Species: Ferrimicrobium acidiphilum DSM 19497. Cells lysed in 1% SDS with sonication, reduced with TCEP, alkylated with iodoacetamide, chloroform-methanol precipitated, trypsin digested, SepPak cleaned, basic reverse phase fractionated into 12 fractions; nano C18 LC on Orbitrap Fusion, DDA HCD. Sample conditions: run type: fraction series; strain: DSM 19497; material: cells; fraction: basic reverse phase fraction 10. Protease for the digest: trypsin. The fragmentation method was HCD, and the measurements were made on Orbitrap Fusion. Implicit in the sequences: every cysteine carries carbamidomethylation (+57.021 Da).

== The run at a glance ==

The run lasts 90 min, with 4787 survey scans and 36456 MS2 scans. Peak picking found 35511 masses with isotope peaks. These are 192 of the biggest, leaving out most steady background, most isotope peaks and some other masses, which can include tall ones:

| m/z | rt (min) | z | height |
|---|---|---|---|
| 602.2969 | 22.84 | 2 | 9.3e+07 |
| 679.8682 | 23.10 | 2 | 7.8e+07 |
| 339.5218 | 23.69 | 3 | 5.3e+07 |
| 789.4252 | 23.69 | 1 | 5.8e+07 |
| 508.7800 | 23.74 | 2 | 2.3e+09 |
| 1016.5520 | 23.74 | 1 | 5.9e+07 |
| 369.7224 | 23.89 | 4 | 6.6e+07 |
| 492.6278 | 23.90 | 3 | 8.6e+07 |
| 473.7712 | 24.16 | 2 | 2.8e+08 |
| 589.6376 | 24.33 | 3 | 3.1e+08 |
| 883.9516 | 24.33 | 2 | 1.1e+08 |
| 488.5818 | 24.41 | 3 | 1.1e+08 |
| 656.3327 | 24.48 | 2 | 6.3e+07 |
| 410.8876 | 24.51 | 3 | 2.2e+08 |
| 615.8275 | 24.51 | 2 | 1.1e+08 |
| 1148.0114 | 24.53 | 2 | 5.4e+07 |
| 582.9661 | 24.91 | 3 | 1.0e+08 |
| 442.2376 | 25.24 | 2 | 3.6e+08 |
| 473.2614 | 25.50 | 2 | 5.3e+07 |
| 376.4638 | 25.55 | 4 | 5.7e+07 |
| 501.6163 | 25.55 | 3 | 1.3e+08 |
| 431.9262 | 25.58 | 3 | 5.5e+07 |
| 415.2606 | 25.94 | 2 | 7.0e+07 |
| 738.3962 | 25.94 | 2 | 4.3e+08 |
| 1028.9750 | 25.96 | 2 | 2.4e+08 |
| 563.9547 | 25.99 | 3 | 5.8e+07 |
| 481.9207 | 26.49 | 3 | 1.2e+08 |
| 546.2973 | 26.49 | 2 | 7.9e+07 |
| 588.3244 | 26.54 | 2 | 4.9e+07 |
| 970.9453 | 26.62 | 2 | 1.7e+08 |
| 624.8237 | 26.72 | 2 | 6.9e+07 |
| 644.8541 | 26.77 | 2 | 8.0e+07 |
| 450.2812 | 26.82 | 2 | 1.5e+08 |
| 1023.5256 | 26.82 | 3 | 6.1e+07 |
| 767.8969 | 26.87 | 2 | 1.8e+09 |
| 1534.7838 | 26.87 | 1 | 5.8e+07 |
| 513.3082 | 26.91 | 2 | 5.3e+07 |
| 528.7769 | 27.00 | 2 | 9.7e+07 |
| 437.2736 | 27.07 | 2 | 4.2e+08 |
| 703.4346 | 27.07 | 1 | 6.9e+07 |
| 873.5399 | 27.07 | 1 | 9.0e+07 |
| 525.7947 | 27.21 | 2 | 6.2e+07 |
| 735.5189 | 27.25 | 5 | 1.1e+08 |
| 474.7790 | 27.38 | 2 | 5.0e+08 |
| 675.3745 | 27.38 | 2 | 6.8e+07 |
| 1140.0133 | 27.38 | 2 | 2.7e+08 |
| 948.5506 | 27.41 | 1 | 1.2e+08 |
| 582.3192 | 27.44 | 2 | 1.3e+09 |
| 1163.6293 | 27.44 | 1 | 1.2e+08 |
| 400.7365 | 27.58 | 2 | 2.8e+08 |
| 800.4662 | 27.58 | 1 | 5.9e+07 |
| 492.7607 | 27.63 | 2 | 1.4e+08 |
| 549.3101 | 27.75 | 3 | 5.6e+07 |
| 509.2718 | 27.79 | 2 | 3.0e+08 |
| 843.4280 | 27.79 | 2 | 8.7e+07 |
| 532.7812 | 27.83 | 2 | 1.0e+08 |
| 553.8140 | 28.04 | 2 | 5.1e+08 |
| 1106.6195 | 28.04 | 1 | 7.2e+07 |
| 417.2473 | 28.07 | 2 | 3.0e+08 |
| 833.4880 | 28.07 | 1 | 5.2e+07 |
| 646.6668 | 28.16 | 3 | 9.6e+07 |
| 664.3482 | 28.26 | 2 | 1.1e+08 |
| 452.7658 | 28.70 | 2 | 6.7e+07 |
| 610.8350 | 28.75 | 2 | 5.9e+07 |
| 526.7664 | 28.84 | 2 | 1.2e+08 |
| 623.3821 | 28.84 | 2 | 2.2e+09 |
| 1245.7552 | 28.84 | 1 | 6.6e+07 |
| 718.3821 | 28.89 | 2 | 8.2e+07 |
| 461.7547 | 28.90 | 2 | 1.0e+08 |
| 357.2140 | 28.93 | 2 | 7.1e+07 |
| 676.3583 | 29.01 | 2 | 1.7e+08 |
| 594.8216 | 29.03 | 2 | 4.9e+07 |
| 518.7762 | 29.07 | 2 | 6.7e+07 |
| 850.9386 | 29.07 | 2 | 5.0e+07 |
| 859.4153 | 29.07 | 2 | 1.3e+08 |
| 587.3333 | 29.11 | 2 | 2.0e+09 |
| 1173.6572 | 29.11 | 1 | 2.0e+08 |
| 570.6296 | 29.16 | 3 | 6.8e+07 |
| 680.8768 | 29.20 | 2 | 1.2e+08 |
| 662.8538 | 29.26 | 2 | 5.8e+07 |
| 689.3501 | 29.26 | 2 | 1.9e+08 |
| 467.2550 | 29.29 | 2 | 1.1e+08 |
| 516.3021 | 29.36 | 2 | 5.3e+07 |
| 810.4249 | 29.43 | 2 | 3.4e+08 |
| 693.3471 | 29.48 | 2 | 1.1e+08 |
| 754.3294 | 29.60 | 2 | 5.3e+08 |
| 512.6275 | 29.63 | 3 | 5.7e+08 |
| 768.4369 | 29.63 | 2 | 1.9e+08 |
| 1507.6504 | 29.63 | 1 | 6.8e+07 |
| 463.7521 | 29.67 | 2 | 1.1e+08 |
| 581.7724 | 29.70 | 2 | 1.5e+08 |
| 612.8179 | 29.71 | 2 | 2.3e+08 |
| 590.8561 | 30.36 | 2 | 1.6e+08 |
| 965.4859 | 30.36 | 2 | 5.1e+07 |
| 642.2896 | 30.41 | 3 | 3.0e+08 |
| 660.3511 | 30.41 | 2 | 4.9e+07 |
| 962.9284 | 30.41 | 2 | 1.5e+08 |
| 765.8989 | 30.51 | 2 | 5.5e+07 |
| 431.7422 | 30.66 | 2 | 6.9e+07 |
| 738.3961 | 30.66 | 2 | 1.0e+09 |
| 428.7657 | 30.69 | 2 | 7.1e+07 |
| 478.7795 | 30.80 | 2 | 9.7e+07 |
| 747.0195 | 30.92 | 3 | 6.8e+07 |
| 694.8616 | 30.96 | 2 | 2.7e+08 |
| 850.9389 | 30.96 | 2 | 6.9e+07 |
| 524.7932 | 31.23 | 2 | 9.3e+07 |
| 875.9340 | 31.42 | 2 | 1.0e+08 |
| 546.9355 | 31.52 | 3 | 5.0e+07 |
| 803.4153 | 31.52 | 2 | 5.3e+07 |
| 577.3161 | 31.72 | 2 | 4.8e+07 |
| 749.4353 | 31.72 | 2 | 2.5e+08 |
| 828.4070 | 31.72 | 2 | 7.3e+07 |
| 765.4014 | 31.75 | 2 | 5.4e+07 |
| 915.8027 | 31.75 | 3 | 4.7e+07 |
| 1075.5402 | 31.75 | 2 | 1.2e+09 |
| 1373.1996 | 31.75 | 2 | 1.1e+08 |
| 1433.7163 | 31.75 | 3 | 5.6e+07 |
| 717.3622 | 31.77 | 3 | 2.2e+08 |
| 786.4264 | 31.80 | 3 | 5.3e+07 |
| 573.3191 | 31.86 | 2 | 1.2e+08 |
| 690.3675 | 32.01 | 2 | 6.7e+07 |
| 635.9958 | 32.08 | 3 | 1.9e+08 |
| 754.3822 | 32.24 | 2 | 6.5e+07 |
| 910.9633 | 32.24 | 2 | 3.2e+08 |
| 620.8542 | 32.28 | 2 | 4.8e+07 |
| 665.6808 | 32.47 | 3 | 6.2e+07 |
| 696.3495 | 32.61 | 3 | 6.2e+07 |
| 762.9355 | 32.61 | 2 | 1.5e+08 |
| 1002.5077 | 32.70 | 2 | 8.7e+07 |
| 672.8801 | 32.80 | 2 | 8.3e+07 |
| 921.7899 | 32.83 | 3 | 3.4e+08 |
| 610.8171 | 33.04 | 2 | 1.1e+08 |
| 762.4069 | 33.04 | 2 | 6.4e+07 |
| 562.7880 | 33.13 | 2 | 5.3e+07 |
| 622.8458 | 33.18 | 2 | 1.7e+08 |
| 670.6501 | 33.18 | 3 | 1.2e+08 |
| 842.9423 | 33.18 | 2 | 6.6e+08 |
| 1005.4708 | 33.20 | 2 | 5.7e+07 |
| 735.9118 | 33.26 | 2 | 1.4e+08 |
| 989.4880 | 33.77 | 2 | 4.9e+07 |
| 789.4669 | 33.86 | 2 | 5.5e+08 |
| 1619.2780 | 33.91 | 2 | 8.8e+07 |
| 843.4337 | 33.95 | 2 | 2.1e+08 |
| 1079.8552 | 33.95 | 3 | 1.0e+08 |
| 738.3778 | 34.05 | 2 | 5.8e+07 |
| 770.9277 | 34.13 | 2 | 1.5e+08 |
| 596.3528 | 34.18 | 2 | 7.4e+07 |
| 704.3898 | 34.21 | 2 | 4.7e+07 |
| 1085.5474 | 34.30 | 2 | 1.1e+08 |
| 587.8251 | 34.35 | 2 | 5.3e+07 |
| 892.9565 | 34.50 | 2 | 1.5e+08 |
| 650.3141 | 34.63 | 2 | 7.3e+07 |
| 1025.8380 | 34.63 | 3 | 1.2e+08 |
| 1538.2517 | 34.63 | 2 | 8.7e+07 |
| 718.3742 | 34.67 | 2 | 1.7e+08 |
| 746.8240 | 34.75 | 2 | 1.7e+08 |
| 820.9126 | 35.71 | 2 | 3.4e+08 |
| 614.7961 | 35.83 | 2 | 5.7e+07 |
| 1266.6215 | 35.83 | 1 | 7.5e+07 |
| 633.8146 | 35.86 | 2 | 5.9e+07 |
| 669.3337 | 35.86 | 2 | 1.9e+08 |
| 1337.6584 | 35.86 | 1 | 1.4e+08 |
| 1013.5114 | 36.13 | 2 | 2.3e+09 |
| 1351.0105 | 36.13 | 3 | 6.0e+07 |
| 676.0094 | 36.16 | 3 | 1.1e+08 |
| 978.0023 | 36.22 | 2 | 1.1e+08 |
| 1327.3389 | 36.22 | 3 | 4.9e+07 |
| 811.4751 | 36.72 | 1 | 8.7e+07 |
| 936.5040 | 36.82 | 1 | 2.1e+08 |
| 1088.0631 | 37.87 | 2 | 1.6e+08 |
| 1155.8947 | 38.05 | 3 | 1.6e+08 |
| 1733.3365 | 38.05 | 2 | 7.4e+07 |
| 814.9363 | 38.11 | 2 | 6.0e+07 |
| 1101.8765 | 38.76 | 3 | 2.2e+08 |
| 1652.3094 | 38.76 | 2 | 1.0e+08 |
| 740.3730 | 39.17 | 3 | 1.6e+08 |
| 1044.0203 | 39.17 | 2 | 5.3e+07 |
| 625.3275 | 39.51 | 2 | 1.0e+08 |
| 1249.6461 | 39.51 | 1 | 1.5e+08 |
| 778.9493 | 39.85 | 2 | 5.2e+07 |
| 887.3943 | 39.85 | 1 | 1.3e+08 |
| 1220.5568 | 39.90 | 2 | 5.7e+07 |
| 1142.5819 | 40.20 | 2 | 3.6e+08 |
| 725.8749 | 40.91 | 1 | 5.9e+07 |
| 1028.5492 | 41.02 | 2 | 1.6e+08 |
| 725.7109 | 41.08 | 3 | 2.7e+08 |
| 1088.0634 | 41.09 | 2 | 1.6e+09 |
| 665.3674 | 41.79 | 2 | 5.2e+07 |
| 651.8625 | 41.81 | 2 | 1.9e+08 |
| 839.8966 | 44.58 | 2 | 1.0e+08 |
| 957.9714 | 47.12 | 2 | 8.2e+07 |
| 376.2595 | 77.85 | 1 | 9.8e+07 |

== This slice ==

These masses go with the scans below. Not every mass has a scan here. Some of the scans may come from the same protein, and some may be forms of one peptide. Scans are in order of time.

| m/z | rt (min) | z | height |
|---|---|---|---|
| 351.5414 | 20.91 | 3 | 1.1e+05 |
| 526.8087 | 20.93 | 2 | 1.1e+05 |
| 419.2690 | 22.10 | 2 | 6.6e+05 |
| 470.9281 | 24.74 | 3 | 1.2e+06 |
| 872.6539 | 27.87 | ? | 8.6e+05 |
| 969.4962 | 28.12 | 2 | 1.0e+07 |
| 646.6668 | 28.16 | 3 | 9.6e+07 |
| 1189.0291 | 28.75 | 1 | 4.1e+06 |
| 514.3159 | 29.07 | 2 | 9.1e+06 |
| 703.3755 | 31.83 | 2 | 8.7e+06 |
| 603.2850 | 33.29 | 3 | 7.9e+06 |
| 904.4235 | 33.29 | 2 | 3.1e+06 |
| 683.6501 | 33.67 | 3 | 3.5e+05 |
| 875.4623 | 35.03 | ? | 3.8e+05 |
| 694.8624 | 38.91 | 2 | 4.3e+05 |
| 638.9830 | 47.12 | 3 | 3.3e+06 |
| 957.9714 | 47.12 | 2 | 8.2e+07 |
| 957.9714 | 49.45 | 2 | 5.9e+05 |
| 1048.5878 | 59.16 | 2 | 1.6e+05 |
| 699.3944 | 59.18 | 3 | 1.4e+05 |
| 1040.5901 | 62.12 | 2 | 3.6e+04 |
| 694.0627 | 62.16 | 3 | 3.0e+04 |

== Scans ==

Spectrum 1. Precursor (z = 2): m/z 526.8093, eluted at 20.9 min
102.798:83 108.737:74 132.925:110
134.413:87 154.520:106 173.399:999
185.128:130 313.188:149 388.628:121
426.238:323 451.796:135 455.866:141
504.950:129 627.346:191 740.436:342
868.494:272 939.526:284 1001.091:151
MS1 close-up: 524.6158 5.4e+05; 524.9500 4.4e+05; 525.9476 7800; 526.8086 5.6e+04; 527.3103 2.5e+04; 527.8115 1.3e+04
Candidate sequences: {"IAQLTEHLK": "99%"}
Protein: Small ribosomal subunit protein uS15 (rpsO, A0A0D8FVU7)
Peak labels: {"627.346": "y5", "740.436": "y6", "868.494": "y7", "939.526": "y8", "185.128": "b2", "313.188": "b3", "426.238": "y7-NH3^2"}

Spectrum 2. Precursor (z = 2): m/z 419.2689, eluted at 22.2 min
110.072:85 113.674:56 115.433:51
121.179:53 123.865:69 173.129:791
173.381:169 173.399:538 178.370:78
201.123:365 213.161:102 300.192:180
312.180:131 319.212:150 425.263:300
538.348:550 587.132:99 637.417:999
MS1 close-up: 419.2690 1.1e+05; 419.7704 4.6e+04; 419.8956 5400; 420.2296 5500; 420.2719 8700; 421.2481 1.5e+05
Candidate sequences: {"SIVLIHR": "99%"}
Protein: Molybdopterin synthase catalytic subunit 1 (moaE1, A0A0D8FUN6)
Peak labels: {"312.180": "y2", "425.263": "y3", "538.348": "y4", "637.417": "y5", "319.212": "y5^2", "201.123": "b2", "300.192": "b3", "173.129": "a2", "213.161": "int IV", "110.072": "immonium H"}

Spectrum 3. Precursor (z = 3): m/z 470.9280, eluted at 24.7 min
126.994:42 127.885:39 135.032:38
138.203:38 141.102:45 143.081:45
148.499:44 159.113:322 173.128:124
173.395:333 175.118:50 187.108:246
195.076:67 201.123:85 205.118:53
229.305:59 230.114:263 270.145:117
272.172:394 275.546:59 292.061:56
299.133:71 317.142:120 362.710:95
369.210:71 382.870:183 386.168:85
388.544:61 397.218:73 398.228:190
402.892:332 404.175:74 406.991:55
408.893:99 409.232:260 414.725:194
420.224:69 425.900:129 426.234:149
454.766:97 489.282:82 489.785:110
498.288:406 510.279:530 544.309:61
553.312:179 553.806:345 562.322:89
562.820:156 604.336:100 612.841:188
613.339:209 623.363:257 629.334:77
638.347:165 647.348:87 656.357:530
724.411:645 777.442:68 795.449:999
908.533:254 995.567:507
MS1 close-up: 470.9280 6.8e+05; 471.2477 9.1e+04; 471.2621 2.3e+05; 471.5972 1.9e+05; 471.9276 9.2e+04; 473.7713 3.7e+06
Candidate sequences: {"VSTQSLATLTHPR": "99%"}
Protein: Arginine--tRNA ligase (argS, A0A0D8FYN6)
Peak labels: {"175.118": "y1", "272.172": "y2", "409.232": "y3", "205.118": "y3^2", "510.279": "y4", "623.363": "y5", "724.411": "y6", "362.710": "y6^2", "795.449": "y7", "398.228": "y7^2", "908.533": "y8", "454.766": "y8^2", "995.567": "y9", "498.288": "y9^2", "562.322": "y10^2", "612.841": "y11^2", "408.893": "y11^3", "656.357": "y12^2", "187.108": "b2", "777.442": "y7-H2O", "489.282": "y9-H2O^2", "553.312": "y10-H2O^2", "553.806": "y10-NH3^2", "647.348": "y12-H2O^2", "270.145": "b3-H2O", "159.113": "a2", "173.128": "int SL-CO", "201.123": "int SL", "230.114": "int TQ", "404.175": "int STQS", "613.339": "y11^2 iso1"}

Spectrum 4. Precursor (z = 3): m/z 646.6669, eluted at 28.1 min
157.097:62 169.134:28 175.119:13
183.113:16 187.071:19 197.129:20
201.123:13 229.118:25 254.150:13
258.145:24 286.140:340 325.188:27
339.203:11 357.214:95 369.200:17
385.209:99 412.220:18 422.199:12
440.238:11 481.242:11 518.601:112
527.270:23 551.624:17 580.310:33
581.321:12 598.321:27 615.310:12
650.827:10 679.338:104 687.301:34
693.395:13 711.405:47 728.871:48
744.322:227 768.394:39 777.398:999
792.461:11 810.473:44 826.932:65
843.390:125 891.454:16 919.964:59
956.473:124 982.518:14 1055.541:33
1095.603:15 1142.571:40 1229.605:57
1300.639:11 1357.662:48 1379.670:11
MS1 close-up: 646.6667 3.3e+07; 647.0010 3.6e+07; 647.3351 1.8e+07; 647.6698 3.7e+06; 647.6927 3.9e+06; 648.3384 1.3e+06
Candidate sequences: {"VGEVPVGASSVLVGCSAGHR": "99%"}
Protein: Molybdopterin synthase catalytic subunit 1 (moaE1, A0A0D8FUN6)
Peak labels: {"175.119": "y1", "369.200": "y3", "440.238": "y4", "527.270": "y5", "687.301": "y6", "744.322": "y7", "843.390": "y8", "422.199": "y8^2", "956.473": "y9", "1055.541": "y10", "1142.571": "y11", "1229.605": "y12", "615.310": "y12^2", "1300.639": "y13", "650.827": "y13^2", "1357.662": "y14", "679.338": "y14^2", "728.871": "y15^2", "777.398": "y16^2", "826.932": "y17^2", "551.624": "y17^3", "891.454": "y18^2", "919.964": "y19^2", "157.097": "b2", "286.140": "b3", "385.209": "b4", "982.518": "b11", "1095.603": "b12", "768.394": "y16-H2O^2", "258.145": "a3", "357.214": "a4", "169.134": "int VP-CO", "187.071": "int GE", "197.129": "int VP", "201.123": "int EV-CO", "229.118": "int EV", "254.150": "int PVG", "325.188": "int PVGA", "412.220": "int PVGAS"}

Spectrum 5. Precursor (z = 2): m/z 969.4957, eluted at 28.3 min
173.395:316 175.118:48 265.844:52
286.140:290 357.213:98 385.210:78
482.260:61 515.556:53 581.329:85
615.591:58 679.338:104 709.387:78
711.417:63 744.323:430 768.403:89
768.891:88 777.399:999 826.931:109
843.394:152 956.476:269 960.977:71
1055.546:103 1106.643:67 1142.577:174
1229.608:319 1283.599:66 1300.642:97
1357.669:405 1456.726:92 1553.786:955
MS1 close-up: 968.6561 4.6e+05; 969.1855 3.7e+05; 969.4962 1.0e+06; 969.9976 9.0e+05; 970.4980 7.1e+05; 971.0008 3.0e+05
The same neutral mass as scan 4, in a different charge state and at about the same time. Recurring here: that scan's y10, y11, y12, y13, y14, y14^2, y16^2 and y17^2.
Candidate sequences: {"VGEVPVGASSVLVGCSAGHR": "99%"}
Protein: Molybdopterin synthase catalytic subunit 1 (moaE1, A0A0D8FUN6)
Peak labels: {"175.118": "y1", "744.323": "y7", "843.394": "y8", "956.476": "y9", "1055.546": "y10", "1142.577": "y11", "1229.608": "y12", "1300.642": "y13", "1357.669": "y14", "679.338": "y14^2", "1456.726": "y15", "1553.786": "y16", "777.399": "y16^2", "826.931": "y17^2", "286.140": "b3", "385.210": "b4", "482.260": "b5", "581.329": "b6", "709.387": "b8", "768.403": "y16-H2O^2", "768.891": "y16-NH3^2", "357.213": "a4", "960.977": "parent-NH3^2"}

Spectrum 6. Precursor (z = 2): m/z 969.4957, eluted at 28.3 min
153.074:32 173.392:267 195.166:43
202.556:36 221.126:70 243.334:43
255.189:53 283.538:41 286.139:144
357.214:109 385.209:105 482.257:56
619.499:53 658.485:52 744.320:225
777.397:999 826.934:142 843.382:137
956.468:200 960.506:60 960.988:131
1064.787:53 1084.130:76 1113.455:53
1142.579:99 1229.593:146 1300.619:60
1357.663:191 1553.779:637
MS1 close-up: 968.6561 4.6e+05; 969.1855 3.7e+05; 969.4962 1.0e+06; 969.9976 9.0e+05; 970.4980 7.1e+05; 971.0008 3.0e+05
The same precursor as scan 5 and at about the same time. The peaks in common include that scan's y9, y11, y12, y13, y14, y16, y16^2 and y17^2.
Candidate sequences: {"VGEVPVGASSVLVGCSAGHR": "99%"}
Protein: Molybdopterin synthase catalytic subunit 1 (moaE1, A0A0D8FUN6)
Peak labels: {"744.320": "y7", "843.382": "y8", "956.468": "y9", "1142.579": "y11", "1229.593": "y12", "1300.619": "y13", "1357.663": "y14", "1553.779": "y16", "777.397": "y16^2", "826.934": "y17^2", "286.139": "b3", "385.209": "b4", "482.257": "b5", "357.214": "a4", "960.506": "parent-H2O^2", "960.988": "parent-NH3^2"}

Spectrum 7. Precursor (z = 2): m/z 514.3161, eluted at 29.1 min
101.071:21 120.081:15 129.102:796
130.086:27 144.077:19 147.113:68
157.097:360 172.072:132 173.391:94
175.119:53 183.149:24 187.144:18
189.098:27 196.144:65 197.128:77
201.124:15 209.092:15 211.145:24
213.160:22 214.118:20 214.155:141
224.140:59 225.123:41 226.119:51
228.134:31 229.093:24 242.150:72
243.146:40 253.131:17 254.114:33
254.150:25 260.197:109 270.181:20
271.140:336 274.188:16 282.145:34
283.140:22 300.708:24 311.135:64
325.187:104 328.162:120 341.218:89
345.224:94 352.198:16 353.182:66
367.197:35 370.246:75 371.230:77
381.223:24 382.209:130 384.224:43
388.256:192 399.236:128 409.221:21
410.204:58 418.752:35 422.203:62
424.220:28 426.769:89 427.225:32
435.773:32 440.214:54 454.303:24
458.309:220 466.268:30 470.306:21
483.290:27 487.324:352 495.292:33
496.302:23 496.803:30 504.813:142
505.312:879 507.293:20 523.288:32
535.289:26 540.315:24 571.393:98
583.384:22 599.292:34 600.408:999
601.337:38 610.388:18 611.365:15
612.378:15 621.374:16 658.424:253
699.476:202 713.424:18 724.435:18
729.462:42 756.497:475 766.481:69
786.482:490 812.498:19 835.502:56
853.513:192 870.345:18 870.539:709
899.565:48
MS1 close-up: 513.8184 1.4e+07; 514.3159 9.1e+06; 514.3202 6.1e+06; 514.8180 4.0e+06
Candidate sequences: {"QLGASIIAVR": "99%"}
Protein: Arginine--tRNA ligase (argS, A0A0D8FYN6)
Peak labels: {"175.119": "y1", "274.188": "y2", "345.224": "y3", "458.309": "y4", "571.393": "y5", "658.424": "y6", "729.462": "y7", "786.482": "y8", "899.565": "y9", "242.150": "b2", "853.513": "b9", "224.140": "b2-H2O", "225.123": "b2-NH3", "282.145": "b3-NH3", "352.198": "b4-H2O", "353.182": "b4-NH3", "440.214": "b5-NH3", "835.502": "b9-H2O", "101.071": "a1", "214.155": "a2", "505.312": "parent-H2O^2"}
Probably co-isolated: GVNGVLVQLK (2+), giving y1 147.113, b2 157.097, y2 260.197, b3 271.140, b4 328.162, y3 388.256, y4 487.324, b6 540.315, y5 600.408, y6 699.476, y7 756.497, y8 870.539

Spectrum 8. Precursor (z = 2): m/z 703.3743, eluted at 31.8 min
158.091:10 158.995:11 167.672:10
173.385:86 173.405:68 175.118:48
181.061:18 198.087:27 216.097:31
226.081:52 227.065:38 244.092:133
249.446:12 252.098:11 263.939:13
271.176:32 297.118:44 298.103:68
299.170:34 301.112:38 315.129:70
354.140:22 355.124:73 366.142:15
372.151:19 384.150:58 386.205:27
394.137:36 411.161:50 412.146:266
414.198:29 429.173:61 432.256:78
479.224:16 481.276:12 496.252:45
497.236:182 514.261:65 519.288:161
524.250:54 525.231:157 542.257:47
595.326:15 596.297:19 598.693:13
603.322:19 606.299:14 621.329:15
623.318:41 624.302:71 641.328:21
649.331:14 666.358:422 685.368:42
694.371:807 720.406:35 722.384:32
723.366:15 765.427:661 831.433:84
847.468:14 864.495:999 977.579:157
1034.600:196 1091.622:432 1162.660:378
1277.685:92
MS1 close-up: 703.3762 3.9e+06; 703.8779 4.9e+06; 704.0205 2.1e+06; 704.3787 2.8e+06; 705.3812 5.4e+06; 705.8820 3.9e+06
Candidate sequences: {"QDAGGIVVFSGTVR": "99%"}
Protein: Molybdopterin synthase catalytic subunit 1 (moaE1, A0A0D8FUN6)
Peak labels: {"175.118": "y1", "432.256": "y4", "519.288": "y5", "666.358": "y6", "765.427": "y7", "864.495": "y8", "977.579": "y9", "1034.600": "y10", "1091.622": "y11", "1162.660": "y12", "1277.685": "y13", "244.092": "b2", "315.129": "b3", "372.151": "b4", "429.173": "b5", "542.257": "b6", "641.328": "b7", "158.091": "y1-NH3", "649.331": "y6-NH3", "847.468": "y8-NH3", "226.081": "b2-H2O", "227.065": "b2-NH3", "297.118": "b3-H2O", "298.103": "b3-NH3", "354.140": "b4-H2O", "355.124": "b4-NH3", "411.161": "b5-H2O", "412.146": "b5-NH3", "524.250": "b6-H2O", "525.231": "b6-NH3", "623.318": "b7-H2O", "624.302": "b7-NH3", "722.384": "b8-H2O", "723.366": "b8-NH3", "216.097": "a2", "514.261": "a6", "694.371": "parent-H2O^2", "299.170": "int AGGI", "301.112": "int DAGG"}

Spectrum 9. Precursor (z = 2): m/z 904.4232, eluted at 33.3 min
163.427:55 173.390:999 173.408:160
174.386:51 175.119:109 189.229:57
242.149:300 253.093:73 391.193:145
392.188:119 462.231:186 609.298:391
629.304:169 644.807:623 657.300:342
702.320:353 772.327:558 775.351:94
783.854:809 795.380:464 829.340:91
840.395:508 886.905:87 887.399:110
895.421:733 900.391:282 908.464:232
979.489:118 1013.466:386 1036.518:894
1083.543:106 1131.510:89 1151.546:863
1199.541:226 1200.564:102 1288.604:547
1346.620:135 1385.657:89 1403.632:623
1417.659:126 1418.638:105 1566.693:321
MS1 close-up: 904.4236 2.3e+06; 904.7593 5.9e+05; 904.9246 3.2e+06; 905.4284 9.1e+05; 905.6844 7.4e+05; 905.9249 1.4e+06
Candidate sequences: {"GAIYDHDGALWFASER": "99%"}
Protein: Arginine--tRNA ligase (argS, A0A0D8FYN6)
Peak labels: {"175.119": "y1", "391.193": "y3", "462.231": "y4", "609.298": "y5", "795.380": "y6", "908.464": "y7", "979.489": "y8", "1036.518": "y9", "1151.546": "y10", "1288.604": "y11", "644.807": "y11^2", "1403.632": "y12", "702.320": "y12^2", "1566.693": "y13", "783.854": "y13^2", "840.395": "y14^2", "242.149": "b3", "657.300": "b6", "772.327": "b7", "829.340": "b8", "900.391": "b9", "1013.466": "b10", "1199.541": "b11", "1346.620": "b12", "1417.659": "b13", "629.304": "a6", "895.421": "parent-H2O^2", "253.093": "int DH"}

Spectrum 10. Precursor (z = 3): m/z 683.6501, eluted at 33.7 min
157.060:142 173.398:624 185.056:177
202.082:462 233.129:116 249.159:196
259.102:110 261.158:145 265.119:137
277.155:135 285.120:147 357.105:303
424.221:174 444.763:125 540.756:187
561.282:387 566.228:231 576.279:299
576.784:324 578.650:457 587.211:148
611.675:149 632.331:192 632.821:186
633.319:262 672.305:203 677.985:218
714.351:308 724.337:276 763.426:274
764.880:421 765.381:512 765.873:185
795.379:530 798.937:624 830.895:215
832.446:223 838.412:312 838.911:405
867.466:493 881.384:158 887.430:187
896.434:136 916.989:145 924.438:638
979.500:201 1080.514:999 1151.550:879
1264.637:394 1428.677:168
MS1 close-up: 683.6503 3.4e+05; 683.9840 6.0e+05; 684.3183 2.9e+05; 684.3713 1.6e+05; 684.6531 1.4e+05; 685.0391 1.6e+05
Candidate sequences: {"SNGDFTYLAGDIAYHYNK": "99%"}
Protein: Arginine--tRNA ligase (argS, A0A0D8FYN6)
Peak labels: {"261.158": "y2", "424.221": "y3", "561.282": "y4", "724.337": "y5", "795.379": "y6", "1080.514": "y9", "540.756": "y9^2", "1151.550": "y10", "576.279": "y10^2", "1264.637": "y11", "632.821": "y11^2", "714.351": "y12^2", "764.880": "y13^2", "838.412": "y14^2", "924.438": "y16^2", "202.082": "b2", "259.102": "b3", "185.056": "b2-NH3", "357.105": "b4-NH3", "677.985": "parent-NH3^3", "249.159": "int YL-CO", "265.119": "int TY", "277.155": "int YL", "576.784": "y10^2 iso1", "633.319": "y11^2 iso1", "765.381": "y13^2 iso1", "838.911": "y14^2 iso1"}

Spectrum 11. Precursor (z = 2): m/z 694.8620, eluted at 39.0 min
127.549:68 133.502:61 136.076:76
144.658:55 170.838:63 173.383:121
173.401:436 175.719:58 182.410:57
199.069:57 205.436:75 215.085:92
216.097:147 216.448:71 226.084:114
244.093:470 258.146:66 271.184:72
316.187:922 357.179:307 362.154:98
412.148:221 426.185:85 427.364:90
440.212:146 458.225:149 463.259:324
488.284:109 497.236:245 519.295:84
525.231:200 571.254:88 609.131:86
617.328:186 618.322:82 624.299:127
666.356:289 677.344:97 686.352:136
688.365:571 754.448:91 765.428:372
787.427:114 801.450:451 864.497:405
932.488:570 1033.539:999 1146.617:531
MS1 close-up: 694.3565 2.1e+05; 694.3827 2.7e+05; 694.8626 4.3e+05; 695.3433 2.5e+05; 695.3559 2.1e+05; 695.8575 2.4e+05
Compared with scan 8, this peptide measures about 17.02 Da lighter. Shared peaks include scan 8's y5, y6, y7 and y8. Moved by the same mass: that scan's b5 to 412.148, b6 to 525.231, b7 to 624.299.
Candidate sequences: {"[-17.0265]-QDAGGIVVFSGTVR": "90%"}
Protein: Molybdopterin synthase catalytic subunit 1 (moaE1, A0A0D8FUN6)
Peak labels: {"519.295": "y5", "666.356": "y6", "765.428": "y7", "864.497": "y8", "412.148": "b5", "525.231": "b6", "624.299": "b7", "199.069": "a2", "497.236": "a6", "686.352": "parent-NH3^2"}

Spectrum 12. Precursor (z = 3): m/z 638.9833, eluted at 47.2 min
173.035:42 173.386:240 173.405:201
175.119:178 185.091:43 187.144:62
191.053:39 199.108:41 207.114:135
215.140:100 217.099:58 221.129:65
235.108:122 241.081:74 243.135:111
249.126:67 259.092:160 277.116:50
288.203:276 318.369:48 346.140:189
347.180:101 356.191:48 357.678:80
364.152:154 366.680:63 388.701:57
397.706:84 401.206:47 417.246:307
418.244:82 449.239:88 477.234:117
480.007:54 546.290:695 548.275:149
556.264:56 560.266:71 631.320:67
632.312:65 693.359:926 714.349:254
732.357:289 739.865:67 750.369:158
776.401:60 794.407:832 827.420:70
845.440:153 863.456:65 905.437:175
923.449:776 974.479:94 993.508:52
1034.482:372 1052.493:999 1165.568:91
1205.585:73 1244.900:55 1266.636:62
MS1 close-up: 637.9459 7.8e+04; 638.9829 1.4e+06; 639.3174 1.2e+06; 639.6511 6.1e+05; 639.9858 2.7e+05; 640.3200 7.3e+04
Candidate sequences: {"FSEIATTIEETFEEIR": "99%"}
Protein: Molybdopterin synthase catalytic subunit 1 (moaE1, A0A0D8FUN6)
Peak labels: {"175.119": "y1", "288.203": "y2", "417.246": "y3", "546.290": "y4", "693.359": "y5", "347.180": "y5^2", "794.407": "y6", "397.706": "y6^2", "923.449": "y7", "1052.493": "y8", "1165.568": "y9", "1266.636": "y10", "776.401": "y13^2", "235.108": "b2", "364.152": "b3", "477.234": "b4", "548.275": "b5", "750.369": "b7", "863.456": "b8", "388.701": "y6-H2O^2", "905.437": "y7-H2O", "1034.482": "y8-H2O", "217.099": "b2-H2O", "346.140": "b3-H2O", "732.357": "b7-H2O", "845.440": "b8-H2O", "974.479": "b9-H2O", "207.114": "a2", "449.239": "a4", "187.144": "int TI-CO", "215.140": "int TI", "221.129": "int TF-CO", "241.081": "int EE-H2O", "243.135": "int EI", "249.126": "int TF", "259.092": "int EE", "277.116": "int FE", "401.206": "int SEIA"}

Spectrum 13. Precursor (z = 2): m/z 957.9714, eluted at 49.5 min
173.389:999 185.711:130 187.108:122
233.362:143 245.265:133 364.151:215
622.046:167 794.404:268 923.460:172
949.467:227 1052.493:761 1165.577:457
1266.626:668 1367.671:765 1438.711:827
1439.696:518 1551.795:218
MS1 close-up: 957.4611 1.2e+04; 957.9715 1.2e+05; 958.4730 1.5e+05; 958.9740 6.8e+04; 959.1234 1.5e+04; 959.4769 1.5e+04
The same neutral mass as scan 12, at another charge, but 2 min later. Recurring here: scan 12's b3, y6, y8, y9 and y10.
Candidate sequences: {"FSEIATTIEETFEEIR": "99%"}
Protein: Molybdopterin synthase catalytic subunit 1 (moaE1, A0A0D8FUN6)
Peak labels: {"794.404": "y6", "1052.493": "y8", "1165.577": "y9", "1266.626": "y10", "1367.671": "y11", "1438.711": "y12", "1551.795": "y13", "364.151": "b3", "949.467": "parent-NH3^2"}

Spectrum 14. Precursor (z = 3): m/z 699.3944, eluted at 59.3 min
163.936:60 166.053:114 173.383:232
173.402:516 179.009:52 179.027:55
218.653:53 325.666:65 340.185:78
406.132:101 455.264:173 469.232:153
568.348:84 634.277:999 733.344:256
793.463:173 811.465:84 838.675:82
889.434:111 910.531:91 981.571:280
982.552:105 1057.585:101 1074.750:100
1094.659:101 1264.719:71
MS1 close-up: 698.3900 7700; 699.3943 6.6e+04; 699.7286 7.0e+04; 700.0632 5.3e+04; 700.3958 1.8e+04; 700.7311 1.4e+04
Candidate sequences: {"AAQLAIATALGLLGVVPLEEM[+15.9949]": "90%"}
Protein: Arginine--tRNA ligase (argS, A0A0D8FYN6)
Peak labels: {"166.053": "y1", "634.277": "y5", "733.344": "y6", "889.434": "y8", "455.264": "b5", "568.348": "b6", "811.465": "b9", "981.571": "b11", "1094.659": "b12", "406.132": "y3-H2O", "793.463": "b9-H2O", "340.185": "int PLE", "469.232": "int PLEE"}

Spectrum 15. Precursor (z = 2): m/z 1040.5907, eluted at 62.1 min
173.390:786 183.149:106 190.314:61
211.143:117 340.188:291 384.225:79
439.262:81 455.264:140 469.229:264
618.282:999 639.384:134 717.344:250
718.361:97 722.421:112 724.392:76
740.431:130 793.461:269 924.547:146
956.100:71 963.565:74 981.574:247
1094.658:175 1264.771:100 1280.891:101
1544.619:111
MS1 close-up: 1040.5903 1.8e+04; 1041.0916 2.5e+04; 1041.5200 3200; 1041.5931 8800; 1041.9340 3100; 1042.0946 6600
Relative to scan 14, the neutral mass is about 15.99 Da lighter. Shared peaks include that scan's b5, b11 and b12. Moved by the same mass: that scan's y5 to 618.282, y6 to 717.344.
Candidate sequences: {"AAQLAIATALGLLGVVPLEEM": "99%"}
Protein: Arginine--tRNA ligase (argS, A0A0D8FYN6)
Peak labels: {"618.282": "y5", "717.344": "y6", "384.225": "b4", "455.264": "b5", "639.384": "b7", "740.431": "b8", "924.547": "b10", "981.574": "b11", "1094.658": "b12", "1264.771": "b14", "722.421": "b8-H2O", "793.461": "b9-H2O", "963.565": "b11-H2O", "183.149": "int PL-CO", "211.143": "int PL", "340.188": "int PLE", "469.229": "int PLEE"}

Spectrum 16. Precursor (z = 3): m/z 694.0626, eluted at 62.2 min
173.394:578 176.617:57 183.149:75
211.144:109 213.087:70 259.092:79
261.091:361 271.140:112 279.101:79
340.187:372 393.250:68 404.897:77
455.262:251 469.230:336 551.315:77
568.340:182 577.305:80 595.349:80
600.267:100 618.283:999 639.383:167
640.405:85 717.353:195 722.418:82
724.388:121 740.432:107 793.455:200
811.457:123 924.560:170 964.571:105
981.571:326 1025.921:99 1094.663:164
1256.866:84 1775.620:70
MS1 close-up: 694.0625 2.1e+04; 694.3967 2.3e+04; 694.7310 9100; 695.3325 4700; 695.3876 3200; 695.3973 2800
The same neutral mass as scan 15, at another charge and at about the same time. Recurring here: scan 15's b5, b7, b8, b10, b11, b12, y5 and y6.
Candidate sequences: {"AAQLAIATALGLLGVVPLEEM": "99%"}
Protein: Arginine--tRNA ligase (argS, A0A0D8FYN6)
Peak labels: {"279.101": "y2", "618.283": "y5", "717.353": "y6", "271.140": "b3", "455.262": "b5", "568.340": "b6", "639.383": "b7", "740.432": "b8", "811.457": "b9", "924.560": "b10", "981.571": "b11", "1094.663": "b12", "261.091": "y2-H2O", "600.267": "y5-H2O", "551.315": "b6-NH3", "722.418": "b8-H2O", "793.455": "b9-H2O", "183.149": "int PL-CO", "211.144": "int PL", "259.092": "int EE", "340.187": "int PLE", "469.230": "int PLEE"}

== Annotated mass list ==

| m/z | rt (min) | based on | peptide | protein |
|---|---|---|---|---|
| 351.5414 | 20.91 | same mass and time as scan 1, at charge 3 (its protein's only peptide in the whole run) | IAQLTEHLK | rpsO (rests on one peptide) |
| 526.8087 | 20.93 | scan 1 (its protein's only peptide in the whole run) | IAQLTEHLK | rpsO (rests on one peptide) |
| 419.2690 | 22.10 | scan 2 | SIVLIHR | moaE1 |
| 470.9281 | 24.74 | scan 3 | VSTQSLATLTHPR | argS |
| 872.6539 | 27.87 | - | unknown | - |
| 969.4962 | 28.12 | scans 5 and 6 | VGEVPVGASSVLVGCSAGHR | moaE1 |
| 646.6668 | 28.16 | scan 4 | VGEVPVGASSVLVGCSAGHR | moaE1 |
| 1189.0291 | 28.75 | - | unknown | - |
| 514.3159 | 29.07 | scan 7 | QLGASIIAVR | argS |
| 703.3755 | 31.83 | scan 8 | QDAGGIVVFSGTVR | moaE1 |
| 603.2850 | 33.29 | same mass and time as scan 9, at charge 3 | GAIYDHDGALWFASER | argS |
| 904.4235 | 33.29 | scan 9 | GAIYDHDGALWFASER | argS |
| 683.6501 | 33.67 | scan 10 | SNGDFTYLAGDIAYHYNK | argS |
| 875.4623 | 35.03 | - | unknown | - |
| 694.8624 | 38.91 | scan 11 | [-17.0265]-QDAGGIVVFSGTVR | moaE1 |
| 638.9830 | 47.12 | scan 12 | FSEIATTIEETFEEIR | moaE1 |
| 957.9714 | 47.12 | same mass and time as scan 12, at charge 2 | FSEIATTIEETFEEIR | moaE1 |
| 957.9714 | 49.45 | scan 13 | FSEIATTIEETFEEIR | moaE1 |
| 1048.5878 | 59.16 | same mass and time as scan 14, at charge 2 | AAQLAIATALGLLGVVPLEEM[+15.9949] | argS |
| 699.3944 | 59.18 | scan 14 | AAQLAIATALGLLGVVPLEEM[+15.9949] | argS |
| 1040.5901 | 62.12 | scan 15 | AAQLAIATALGLLGVVPLEEM | argS |
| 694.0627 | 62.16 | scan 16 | AAQLAIATALGLLGVVPLEEM | argS |

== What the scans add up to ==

- Scans 2, 4, 5, 6, 8, 11, 12 and 13: 4 peptides of Molybdopterin synthase catalytic subunit 1 (moaE1, A0A0D8FUN6). These scans cover residues 38-51 and 76-118 of its 169 residues.
- Scans 3, 7, 9, 10, 14, 15 and 16: 5 peptides of Arginine--tRNA ligase (argS, A0A0D8FYN6). These scans cover residues 176-185, 265-280, 292-309, 444-456 and 520-540 of its 540 residues.